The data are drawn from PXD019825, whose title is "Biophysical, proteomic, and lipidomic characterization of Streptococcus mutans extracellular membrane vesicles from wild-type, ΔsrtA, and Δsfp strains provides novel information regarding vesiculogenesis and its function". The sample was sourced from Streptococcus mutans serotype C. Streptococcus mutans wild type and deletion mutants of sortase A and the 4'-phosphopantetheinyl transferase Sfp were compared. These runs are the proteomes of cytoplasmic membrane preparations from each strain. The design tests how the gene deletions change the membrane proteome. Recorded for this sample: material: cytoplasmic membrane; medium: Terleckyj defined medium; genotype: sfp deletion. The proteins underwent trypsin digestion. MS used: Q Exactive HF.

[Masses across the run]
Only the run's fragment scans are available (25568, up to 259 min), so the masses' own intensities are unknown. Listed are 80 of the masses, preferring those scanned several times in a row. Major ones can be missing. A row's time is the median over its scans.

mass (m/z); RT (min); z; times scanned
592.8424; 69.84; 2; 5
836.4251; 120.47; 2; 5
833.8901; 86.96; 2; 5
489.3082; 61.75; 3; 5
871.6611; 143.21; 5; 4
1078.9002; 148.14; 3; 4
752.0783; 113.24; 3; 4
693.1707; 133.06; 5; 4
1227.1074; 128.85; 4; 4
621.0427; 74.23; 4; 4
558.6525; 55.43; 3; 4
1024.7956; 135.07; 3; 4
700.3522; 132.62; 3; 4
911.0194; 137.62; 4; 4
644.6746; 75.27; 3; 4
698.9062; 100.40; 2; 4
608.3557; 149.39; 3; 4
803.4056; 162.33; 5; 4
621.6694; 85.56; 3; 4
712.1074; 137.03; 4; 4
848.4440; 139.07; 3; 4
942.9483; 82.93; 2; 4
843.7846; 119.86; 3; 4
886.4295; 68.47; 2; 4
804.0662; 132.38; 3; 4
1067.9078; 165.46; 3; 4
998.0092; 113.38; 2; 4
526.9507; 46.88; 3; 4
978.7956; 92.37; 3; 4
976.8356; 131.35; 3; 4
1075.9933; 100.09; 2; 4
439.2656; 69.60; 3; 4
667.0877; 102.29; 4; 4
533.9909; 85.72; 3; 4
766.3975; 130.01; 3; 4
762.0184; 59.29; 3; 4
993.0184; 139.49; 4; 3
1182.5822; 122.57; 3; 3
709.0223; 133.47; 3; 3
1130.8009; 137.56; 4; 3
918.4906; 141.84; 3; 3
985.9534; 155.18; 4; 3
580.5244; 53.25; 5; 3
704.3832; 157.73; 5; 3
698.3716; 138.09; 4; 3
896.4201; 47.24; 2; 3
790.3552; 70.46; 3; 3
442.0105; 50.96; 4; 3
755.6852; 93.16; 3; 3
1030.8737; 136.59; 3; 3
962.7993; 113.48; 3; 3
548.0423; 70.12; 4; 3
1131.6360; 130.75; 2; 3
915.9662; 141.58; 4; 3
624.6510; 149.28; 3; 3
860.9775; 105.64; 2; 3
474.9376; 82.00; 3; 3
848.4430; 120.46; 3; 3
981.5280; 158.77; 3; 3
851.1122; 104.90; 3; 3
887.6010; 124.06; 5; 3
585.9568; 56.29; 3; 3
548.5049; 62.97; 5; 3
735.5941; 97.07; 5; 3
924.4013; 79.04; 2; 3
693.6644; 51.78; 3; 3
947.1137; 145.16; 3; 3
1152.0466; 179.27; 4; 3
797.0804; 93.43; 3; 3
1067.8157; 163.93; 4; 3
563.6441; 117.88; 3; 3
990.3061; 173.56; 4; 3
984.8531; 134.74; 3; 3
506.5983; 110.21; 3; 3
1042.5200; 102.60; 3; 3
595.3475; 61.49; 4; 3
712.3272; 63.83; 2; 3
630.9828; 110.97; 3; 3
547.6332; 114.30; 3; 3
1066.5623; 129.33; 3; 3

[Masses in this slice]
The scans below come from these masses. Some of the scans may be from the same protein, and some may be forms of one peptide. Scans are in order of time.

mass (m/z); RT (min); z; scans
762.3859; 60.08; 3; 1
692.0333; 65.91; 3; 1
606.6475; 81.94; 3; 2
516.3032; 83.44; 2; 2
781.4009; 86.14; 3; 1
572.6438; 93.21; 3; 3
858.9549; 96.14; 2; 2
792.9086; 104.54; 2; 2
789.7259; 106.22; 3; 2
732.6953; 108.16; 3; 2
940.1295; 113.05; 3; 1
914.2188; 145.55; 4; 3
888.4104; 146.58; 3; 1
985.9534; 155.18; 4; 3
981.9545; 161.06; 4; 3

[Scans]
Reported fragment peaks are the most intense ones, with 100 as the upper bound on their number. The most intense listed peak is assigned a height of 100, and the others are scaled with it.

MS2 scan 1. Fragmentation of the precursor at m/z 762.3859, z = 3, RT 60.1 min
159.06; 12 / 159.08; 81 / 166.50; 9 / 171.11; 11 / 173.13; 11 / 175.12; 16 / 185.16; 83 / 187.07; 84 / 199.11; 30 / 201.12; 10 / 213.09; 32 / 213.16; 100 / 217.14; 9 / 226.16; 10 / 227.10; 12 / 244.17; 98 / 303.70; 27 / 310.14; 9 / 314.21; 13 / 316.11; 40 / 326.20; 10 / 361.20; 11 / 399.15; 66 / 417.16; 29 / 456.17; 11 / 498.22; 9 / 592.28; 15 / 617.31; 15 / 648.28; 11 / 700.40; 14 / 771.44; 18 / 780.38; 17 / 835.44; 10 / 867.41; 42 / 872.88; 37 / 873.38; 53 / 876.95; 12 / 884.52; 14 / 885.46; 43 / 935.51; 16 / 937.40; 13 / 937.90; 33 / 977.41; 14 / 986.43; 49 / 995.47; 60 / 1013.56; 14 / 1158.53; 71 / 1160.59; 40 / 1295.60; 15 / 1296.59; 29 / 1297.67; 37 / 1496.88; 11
What each peak is:
244.17,y2
700.40,y7
771.44,y8
884.52,y9
1013.56,y10
885.46,y17++
187.07,b2
316.11,b3
417.16,b4
876.95,y17-NH3++
399.15,b4-H2O
498.22,b5-H2O
159.08,a2
Sequence: DAETVTADGKHFELAANIGTPK
Estimated confidence: probable, 90%
Further peaks fit a co-eluting peptide: VLTPEGGDGYHYQSYQQWR [z=3] - y1 175.12, b2 213.16, b3 314.21, y2 361.20, y4 617.31, y5 780.38, y6 867.41, y7 995.47, y8 1158.53, y9 1295.60

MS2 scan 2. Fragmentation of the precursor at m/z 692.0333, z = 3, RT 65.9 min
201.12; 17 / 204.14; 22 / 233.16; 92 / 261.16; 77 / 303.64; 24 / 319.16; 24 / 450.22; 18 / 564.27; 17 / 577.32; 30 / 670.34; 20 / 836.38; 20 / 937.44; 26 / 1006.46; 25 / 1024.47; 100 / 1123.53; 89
What each peak is:
204.14,y2
319.16,y3
1006.46,y10
Sequence: QKAEWALLKDAETVTADGK
Estimated confidence: uncertain, 60%

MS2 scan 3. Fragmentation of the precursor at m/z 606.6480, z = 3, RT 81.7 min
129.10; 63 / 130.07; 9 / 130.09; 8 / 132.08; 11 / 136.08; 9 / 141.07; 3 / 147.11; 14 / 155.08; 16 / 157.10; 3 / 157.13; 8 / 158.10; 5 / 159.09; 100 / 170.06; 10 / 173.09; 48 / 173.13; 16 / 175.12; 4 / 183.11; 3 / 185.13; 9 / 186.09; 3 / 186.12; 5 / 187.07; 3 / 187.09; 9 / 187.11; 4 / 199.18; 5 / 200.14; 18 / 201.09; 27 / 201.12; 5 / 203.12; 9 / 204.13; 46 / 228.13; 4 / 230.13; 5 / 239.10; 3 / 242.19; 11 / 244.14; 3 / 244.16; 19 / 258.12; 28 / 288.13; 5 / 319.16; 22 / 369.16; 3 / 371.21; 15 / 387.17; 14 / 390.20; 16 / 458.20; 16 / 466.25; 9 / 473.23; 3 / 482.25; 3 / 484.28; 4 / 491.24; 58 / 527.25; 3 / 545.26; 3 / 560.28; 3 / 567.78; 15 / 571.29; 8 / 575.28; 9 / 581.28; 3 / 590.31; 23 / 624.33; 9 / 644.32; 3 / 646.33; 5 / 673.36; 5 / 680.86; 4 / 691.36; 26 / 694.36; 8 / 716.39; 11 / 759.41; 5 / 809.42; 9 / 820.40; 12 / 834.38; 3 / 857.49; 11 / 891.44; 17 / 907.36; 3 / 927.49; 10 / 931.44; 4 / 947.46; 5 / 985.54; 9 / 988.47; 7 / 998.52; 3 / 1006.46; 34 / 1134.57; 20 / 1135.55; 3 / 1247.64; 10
What each peak is:
147.11,y1
204.13,y2
319.16,y3
390.20,y4
491.24,y5
590.31,y6
691.36,y7
820.40,y8
891.44,y9
1006.46,y10
1134.57,y11
567.78,y11++
1247.64,y12
624.33,y12++
680.86,y13++
716.39,y14++
809.42,y15++
201.09,b2
387.17,b3
458.20,b4
571.29,b5
927.49,b8
998.52,b9
129.10,y1-H2O
130.09,y1-NH3
186.12,y2-H2O
187.11,y2-NH3
187.09,y4-NH3++
473.23,y5-H2O
673.36,y7-H2O
369.16,b3-H2O
173.09,a2
157.13,internal-AL-CO
173.13,internal-TV-CO
183.11,internal-TV-H2O
185.13,internal-AL
187.07,internal-DA
201.12,internal-TV
230.13,internal-WA-CO
242.19,internal-LK
258.12,internal-WA
371.21,internal-WAL
159.09,imm. W
Sequence: AEWALLKDAETVTADGK
Estimated confidence: secure, 99%

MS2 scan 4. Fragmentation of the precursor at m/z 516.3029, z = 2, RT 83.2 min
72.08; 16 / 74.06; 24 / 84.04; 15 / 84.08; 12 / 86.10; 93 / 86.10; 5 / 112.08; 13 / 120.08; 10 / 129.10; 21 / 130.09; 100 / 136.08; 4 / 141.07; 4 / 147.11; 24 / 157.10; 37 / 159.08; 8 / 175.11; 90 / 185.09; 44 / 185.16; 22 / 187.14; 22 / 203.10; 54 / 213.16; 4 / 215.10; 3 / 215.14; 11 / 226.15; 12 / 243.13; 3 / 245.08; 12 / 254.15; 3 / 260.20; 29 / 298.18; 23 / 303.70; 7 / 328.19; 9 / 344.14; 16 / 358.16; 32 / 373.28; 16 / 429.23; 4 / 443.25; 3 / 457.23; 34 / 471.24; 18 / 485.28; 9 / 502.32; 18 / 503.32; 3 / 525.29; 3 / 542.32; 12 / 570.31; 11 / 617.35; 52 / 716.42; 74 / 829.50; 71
What each peak is:
147.11,y1
260.20,y2
373.28,y3
502.32,y4
617.35,y5
716.42,y6
829.50,y7
203.10,b2
129.10,y1-H2O
130.09,y1-NH3
185.09,b2-H2O
298.18,b3-H2O
74.06,a1
175.11,a2
185.16,internal-LV-CO
187.14,internal-TL-CO
213.16,internal-LV
215.10,internal-VD
215.14,internal-TL
243.13,internal-EL
245.08,internal-DE
328.19,internal-LVD
344.14,internal-VDE
358.16,internal-DEL
429.23,internal-TLVD
457.23,internal-LVDE
471.24,internal-DELL
72.08,imm. V
84.04,imm. E-H2O
84.08,imm. K-NH3
86.10,imm. L/I
Sequence: TTLVDELLK
Estimated confidence: secure, 99%

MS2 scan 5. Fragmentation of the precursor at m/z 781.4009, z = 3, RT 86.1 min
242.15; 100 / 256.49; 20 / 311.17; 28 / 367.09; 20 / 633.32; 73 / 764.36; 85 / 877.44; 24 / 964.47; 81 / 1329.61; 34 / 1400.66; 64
What each peak is:
633.32,y5
764.36,y6
877.44,y7
964.47,y8
1329.61,y11
1400.66,y12
242.15,b3
Sequence: GALVSIDTGKATTYSIMSIEER
Estimated confidence: probable, 90%

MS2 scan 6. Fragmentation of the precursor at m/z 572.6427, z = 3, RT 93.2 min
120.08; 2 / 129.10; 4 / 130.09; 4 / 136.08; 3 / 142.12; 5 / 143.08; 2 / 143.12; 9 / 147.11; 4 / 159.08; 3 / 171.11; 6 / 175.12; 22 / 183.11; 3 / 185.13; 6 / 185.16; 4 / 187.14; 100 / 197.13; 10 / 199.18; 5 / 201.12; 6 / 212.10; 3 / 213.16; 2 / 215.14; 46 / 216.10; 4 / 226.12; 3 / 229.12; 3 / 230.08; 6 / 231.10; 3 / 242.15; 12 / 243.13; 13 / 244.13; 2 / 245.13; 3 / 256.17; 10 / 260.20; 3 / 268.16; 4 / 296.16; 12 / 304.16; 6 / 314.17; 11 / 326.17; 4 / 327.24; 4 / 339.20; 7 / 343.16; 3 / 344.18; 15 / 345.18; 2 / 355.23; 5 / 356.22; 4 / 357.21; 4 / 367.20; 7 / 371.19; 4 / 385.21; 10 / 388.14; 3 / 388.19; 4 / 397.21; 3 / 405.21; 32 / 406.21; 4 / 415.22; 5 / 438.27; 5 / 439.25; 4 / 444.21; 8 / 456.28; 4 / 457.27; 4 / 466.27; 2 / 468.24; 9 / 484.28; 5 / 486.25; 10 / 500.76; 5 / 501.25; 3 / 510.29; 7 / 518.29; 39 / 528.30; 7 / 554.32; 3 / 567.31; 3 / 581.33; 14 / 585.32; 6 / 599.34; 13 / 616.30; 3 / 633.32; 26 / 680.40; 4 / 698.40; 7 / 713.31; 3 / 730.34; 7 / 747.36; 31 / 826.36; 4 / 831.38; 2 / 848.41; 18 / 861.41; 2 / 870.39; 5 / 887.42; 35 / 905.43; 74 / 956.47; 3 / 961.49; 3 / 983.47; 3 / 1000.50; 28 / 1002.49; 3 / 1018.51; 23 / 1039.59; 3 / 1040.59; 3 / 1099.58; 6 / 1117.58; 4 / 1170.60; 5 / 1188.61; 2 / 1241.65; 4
What each peak is:
175.12,y1
304.16,y2
405.21,y3
518.29,y4
633.32,y5
747.36,y6
848.41,y7
905.43,y8
1018.51,y9
1117.58,y10
215.14,b2
344.18,b3
457.27,b4
528.30,b5
599.34,b6
698.40,b7
616.30,y5-NH3
730.34,y6-NH3
831.38,y7-NH3
887.42,y8-H2O
444.21,y8-H2O++
1000.50,y9-H2O
500.76,y9-H2O++
501.25,y9-NH3++
1099.58,y10-H2O
1170.60,y11-H2O
1241.65,y12-H2O
197.13,b2-H2O
326.17,b3-H2O
439.25,b4-H2O
510.29,b5-H2O
581.33,b6-H2O
680.40,b7-H2O
187.14,a2
143.08,internal-AA
143.12,internal-AV-CO
159.08,internal-GT
171.11,internal-AV
185.13,internal-IA
185.16,internal-VL-CO
201.12,internal-DI-CO
213.16,internal-VL
216.10,internal-TN
229.12,internal-DI
230.08,internal-ND
231.10,internal-TE
242.15,internal-AAV
243.13,internal-LE
256.17,internal-IAA
296.16,internal-EIA-H2O
314.17,internal-EIA
343.16,internal-NDI
355.23,internal-IAAV
356.22,internal-LEI
385.21,internal-EIAA
388.14,internal-GTND
Sequence: TLEIAAVLGTNDITER
Estimated confidence: secure, 99%

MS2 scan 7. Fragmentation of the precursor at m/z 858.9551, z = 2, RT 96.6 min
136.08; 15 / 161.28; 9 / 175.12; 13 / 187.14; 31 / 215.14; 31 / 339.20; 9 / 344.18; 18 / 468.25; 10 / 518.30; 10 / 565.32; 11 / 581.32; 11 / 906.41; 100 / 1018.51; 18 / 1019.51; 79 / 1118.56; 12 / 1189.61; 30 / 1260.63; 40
Relative to scan 6, the neutral mass is about 0.99 Da heavier. The peaks in common include scan 6's b2, b3, y1 and y4. Shifted by that mass: scan 6's y8 to 906.41, y9 to 1019.51, y10 to 1118.56.
What each peak is:
175.12,y1
518.30,y4
906.41,y8
1019.51,y9
1118.56,y10
1189.61,y11
1260.63,y12
215.14,b2
344.18,b3
581.32,b6-H2O
187.14,a2
Sequence: TLEIAAVLGTN[Deamidated]DITER
Estimated confidence: probable, 90%

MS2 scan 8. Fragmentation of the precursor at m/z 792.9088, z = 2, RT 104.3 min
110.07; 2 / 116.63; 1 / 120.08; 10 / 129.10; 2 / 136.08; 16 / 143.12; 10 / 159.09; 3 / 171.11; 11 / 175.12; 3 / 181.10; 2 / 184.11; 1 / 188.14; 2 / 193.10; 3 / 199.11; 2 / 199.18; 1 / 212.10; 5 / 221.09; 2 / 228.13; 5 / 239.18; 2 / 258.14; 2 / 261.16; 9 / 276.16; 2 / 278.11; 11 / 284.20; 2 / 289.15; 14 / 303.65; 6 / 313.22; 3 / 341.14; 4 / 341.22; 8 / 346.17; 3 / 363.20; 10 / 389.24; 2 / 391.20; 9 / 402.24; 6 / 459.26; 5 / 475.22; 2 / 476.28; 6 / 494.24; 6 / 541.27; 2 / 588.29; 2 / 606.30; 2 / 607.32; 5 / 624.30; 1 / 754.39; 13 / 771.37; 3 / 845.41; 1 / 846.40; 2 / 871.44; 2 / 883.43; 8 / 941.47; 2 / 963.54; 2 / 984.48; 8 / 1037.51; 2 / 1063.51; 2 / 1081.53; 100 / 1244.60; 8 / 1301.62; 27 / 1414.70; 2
What each peak is:
175.12,y1
494.24,y4
607.32,y5
754.39,y6
883.43,y7
984.48,y8
1081.53,y9
541.27,y9++
1244.60,y10
1301.62,y11
1414.70,y12
171.11,b2
284.20,b3
341.22,b4
143.12,a2
313.22,a4
181.10,internal-PT-H2O
193.10,internal-GY-CO
199.11,internal-PT
221.09,internal-GY
261.16,internal-FL
475.22,internal-PTEF
120.08,imm. F
136.08,imm. Y
Sequence: GLIGYPTEFLSMTR
Estimated confidence: secure, 98%

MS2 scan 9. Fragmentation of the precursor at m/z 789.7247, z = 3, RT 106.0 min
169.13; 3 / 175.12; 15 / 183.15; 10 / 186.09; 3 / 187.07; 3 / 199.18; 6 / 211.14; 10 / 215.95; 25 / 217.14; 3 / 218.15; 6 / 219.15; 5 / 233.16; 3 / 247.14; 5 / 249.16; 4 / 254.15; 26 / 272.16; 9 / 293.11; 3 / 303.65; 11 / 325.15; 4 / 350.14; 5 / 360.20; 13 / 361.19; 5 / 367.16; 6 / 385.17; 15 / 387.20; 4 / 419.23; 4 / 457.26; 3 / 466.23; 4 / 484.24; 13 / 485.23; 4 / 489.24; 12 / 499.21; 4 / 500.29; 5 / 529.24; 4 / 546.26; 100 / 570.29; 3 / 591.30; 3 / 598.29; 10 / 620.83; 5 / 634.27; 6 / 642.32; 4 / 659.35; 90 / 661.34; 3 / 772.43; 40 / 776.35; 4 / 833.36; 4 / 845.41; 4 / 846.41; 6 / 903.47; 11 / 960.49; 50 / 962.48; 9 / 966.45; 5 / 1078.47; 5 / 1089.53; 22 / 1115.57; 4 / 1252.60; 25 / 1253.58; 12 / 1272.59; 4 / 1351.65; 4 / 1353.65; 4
What each peak is:
175.12,y1
360.20,y3
489.24,y4
546.26,y5
659.35,y6
772.43,y7
903.47,y8
960.49,y9
1089.53,y10
1252.60,y11
272.16,b3
419.23,b4
1115.57,b11
529.24,y5-NH3
642.32,y6-NH3
966.45,y18-NH3++
254.15,b3-H2O
500.29,b5-H2O
186.09,internal-NA
187.07,internal-EG
219.15,internal-FV-CO
247.14,internal-FV
293.11,internal-YE
350.14,internal-YEG
361.19,internal-FVN
385.17,internal-PGTE
484.24,internal-PGTEV
Sequence: GTIFVNPGTEVYEGMIIGENAR
Estimated confidence: secure, 99%

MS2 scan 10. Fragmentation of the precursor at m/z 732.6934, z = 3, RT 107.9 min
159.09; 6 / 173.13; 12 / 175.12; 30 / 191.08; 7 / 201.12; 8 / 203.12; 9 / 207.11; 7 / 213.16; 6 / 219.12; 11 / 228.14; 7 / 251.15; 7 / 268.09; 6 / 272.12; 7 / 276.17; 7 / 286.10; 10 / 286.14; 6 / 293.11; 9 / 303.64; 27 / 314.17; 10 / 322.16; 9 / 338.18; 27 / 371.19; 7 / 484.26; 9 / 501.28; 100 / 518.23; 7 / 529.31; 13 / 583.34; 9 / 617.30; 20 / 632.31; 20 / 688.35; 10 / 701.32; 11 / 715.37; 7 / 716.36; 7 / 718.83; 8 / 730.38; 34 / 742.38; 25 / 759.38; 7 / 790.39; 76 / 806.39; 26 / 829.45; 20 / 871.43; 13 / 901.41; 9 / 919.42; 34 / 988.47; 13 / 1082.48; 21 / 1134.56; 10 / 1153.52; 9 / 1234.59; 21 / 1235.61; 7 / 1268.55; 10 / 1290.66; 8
What each peak is:
175.12,y1
276.17,y2
501.28,y4
251.15,y4++
632.31,y5
790.39,y7
919.42,y8
1082.48,y9
1153.52,y10
1268.55,y11
518.23,b5
617.30,b6
730.38,b7
829.45,b8
901.41,y8-H2O
219.12,a2
213.16,internal-VL
272.12,internal-VDG
286.14,internal-VDA
293.11,internal-YE
314.17,internal-VVD
371.19,internal-VDGV
Sequence: M[Oxidation]VDGVVLVVDAYEGTMPQTR
Estimated confidence: secure, 99%

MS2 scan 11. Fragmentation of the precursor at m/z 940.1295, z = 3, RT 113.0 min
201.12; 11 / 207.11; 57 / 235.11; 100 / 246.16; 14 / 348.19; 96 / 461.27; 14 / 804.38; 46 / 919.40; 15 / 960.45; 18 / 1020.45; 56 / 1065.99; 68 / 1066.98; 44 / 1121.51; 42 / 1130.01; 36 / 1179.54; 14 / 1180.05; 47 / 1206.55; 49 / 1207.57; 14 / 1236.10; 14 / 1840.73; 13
What each peak is:
246.16,y2
804.38,y7
919.40,y8
1020.45,y9
1206.55,y11
1065.99,y19++
1130.01,y20++
1179.54,y21++
1236.10,y22++
235.11,b2
348.19,b3
461.27,b4
1121.51,y20-NH3++
207.11,a2
Sequence: AYLLVQPDLTFETVSVTDTQAEEAR and a sodium ion in place of a proton (+21.982 Da), position not fixed by the fragments
Estimated confidence: uncertain, 40%

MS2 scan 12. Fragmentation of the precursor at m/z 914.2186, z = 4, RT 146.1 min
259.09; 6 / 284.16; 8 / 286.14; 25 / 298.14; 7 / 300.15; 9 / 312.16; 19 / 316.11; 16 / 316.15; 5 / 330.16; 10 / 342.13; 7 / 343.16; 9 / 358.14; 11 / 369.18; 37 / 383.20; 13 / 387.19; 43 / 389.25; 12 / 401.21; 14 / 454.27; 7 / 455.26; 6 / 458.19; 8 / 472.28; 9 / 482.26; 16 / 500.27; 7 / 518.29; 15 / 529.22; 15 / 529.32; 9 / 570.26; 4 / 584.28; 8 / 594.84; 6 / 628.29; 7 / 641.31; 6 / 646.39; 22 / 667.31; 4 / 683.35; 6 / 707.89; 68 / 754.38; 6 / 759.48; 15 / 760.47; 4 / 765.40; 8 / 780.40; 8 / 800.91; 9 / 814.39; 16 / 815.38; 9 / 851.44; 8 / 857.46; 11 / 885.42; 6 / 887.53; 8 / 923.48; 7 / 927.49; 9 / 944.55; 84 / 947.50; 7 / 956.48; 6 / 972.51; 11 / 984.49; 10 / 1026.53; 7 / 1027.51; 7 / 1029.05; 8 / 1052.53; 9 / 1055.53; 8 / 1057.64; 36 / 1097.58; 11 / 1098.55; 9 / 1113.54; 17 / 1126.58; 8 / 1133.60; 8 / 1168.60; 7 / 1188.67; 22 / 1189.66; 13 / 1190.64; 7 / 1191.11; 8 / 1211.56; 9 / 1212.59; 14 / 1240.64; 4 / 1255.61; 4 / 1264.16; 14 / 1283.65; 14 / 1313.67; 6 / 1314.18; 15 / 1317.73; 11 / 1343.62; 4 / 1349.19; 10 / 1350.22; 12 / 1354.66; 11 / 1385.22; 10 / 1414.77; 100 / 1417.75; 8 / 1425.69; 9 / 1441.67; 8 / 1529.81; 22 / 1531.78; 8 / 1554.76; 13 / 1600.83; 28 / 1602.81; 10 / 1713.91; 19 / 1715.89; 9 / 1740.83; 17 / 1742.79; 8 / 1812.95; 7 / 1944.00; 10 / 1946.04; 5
What each peak is:
389.25,y3
518.29,y4
646.39,y5
759.48,y6
887.53,y7
944.55,y8
1057.64,y9
529.32,y9++
1188.67,y10
594.84,y10++
1317.73,y11
1414.77,y12
707.89,y12++
1529.81,y13
765.40,y13++
1600.83,y14
800.91,y14++
1713.91,y15
857.46,y15++
1944.00,y17
972.51,y17++
1029.05,y18++
1097.58,y19++
1190.64,y21++
1264.16,y22++
1313.67,y23++
1349.19,y24++
923.48,y25+++
286.14,b3
387.19,b4
500.27,b5
815.38,b8
1027.51,b20++
369.18,b4-H2O
482.26,b5-H2O
472.28,a5
259.09,internal-EE
298.14,internal-VDT-H2O
300.15,internal-LGE
312.16,internal-DTL-H2O
316.11,internal-GEE
316.15,internal-VDT
330.16,internal-DTL
342.13,internal-DPE
343.16,internal-EAAA
358.14,internal-PEM
401.21,internal-TLGE
1314.18,y23++ isotope
Sequence: AVDTLGEEAAAVFDAHLMVLADPEMIGQIKETIR
Estimated confidence: secure, 99%

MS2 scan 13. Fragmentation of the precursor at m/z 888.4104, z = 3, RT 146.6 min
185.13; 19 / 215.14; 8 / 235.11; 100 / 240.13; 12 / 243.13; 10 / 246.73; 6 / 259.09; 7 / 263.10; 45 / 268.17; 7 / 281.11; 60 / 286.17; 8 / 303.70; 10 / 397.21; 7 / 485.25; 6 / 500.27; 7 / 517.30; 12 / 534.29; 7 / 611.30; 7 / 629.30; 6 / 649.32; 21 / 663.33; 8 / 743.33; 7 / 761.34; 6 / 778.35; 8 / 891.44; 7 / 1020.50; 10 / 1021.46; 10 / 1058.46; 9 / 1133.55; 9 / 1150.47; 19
What each peak is:
281.11,y2
185.13,b2
286.17,b3
263.10,y2-H2O
268.17,b3-H2O
397.21,b4-H2O
500.27,internal-ELEK
534.29,internal-KEYI
Sequence: ALTEC[Carbamidomethyl]ATM[Oxidation]EEVLELEKEYINFD
Estimated confidence: uncertain, 60%

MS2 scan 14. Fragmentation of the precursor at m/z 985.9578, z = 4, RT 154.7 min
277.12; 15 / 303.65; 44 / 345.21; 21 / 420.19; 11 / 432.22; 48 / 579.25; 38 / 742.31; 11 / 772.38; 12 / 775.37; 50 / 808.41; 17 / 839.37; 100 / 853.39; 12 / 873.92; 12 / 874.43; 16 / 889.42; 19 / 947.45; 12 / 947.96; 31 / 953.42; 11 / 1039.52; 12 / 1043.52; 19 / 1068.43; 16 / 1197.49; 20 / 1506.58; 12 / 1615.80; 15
What each peak is:
432.22,y3
579.25,y4
742.31,y5
839.37,y6
420.19,y6++
953.42,y7
1068.43,y8
1197.49,y9
772.38,b7
1043.52,b10
1615.80,b15
808.41,b15++
873.92,b16++
947.45,b17++
775.37,y6-CH4SO
Sequence: TKEVNAESALKEVTDMFVTLFENM[Oxidation]EDNPYM[Oxidation]QER
Estimated confidence: probable, 90%

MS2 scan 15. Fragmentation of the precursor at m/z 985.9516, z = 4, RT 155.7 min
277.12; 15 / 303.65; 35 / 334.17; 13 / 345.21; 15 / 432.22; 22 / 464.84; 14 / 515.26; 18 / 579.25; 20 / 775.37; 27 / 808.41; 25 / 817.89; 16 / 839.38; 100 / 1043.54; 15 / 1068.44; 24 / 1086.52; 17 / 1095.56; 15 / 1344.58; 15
What each peak is:
432.22,y3
579.25,y4
839.38,y6
1068.44,y8
1043.54,b10
808.41,b15++
515.26,y4-CH4SO
775.37,y6-CH4SO
1095.56,b20-NH3++
277.12,internal-FE
Sequence: TKEVNAESALKEVTDMFVTLFENM[Oxidation]EDNPYM[Oxidation]QER
Estimated confidence: outside chance, 30%
Could also be: TKEVNAESALKEVTDM[Oxidation]FVTLFENMEDNPYM[Oxidation]QER [outside chance, 25%]

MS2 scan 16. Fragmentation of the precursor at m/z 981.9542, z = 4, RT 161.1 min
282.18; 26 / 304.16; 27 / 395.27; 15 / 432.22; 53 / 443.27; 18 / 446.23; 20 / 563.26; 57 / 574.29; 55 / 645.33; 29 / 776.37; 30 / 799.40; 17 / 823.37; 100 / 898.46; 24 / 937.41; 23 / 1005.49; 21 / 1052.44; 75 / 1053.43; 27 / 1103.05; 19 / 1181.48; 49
What each peak is:
304.16,y2
432.22,y3
563.26,y4
823.37,y6
937.41,y7
1052.44,y8
1181.48,y9
799.40,b15-H2O++
1103.05,b20-H2O++
Sequence: TKEVNAESALKEVTDM[Oxidation]FVTLFENMEDNPYMQER
Estimated confidence: uncertain, 45%
Could also be: TKEVNAESALKEVTDMFVTLFENM[Oxidation]EDNPYMQER [outside chance, 15%]

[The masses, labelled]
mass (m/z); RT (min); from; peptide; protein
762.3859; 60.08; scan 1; DAETVTADGKHFELAANIGTPK; ptsI
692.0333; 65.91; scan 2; QKAEWALLKDAETVTADGK (uncertain); ptsI, if the peptide is right
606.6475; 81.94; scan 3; AEWALLKDAETVTADGK; ptsI
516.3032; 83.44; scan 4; TTLVDELLK; bipA
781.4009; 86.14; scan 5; GALVSIDTGKATTYSIMSIEER; bipA
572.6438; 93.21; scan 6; TLEIAAVLGTNDITER; ptsI
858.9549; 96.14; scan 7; TLEIAAVLGTN[Deamidated]DITER; ptsI
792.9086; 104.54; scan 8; GLIGYPTEFLSMTR; bipA
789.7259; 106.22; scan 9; GTIFVNPGTEVYEGMIIGENAR; bipA
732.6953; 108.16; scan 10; M[Oxidation]VDGVVLVVDAYEGTMPQTR; bipA
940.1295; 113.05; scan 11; AYLLVQPDLTFETVSVTDTQAEEAR + a sodium ion in place of a proton (+21.982 Da) (site open) (only a guess); ptsI, if the peptide is right
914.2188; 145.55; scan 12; AVDTLGEEAAAVFDAHLMVLADPEMIGQIKETIR; ptsI
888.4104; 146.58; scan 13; ALTEC[Carbamidomethyl]ATM[Oxidation]EEVLELEKEYINFD (uncertain); a variant or close relative of ptsI, if the peptide is right
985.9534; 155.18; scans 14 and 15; TKEVNAESALKEVTDMFVTLFENM[Oxidation]EDNPYM[Oxidation]QER; ptsI
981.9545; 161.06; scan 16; TKEVNAESALKEVTDM[Oxidation]FVTLFENMEDNPYMQER (only a guess); ptsI, if the peptide is right

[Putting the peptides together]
- Scans 1, 3, 6, 7, 12 and 14: 5 peptides of Phosphoenolpyruvate-protein phosphotransferase (ptsI, P45595). These scans cover residues 62-128, 198-213 and 253-281 of its 577 residues. Scans 2, 11, 13, 15 and 16 may belong here too.
- Scans 4, 5, 8, 9 and 10: 5 peptides of Large ribosomal subunit assembly factor BipA (bipA, Q8DVE5). These scans cover residues 22-30, 94-113, 452-465 and 491-534 of its 614 residues.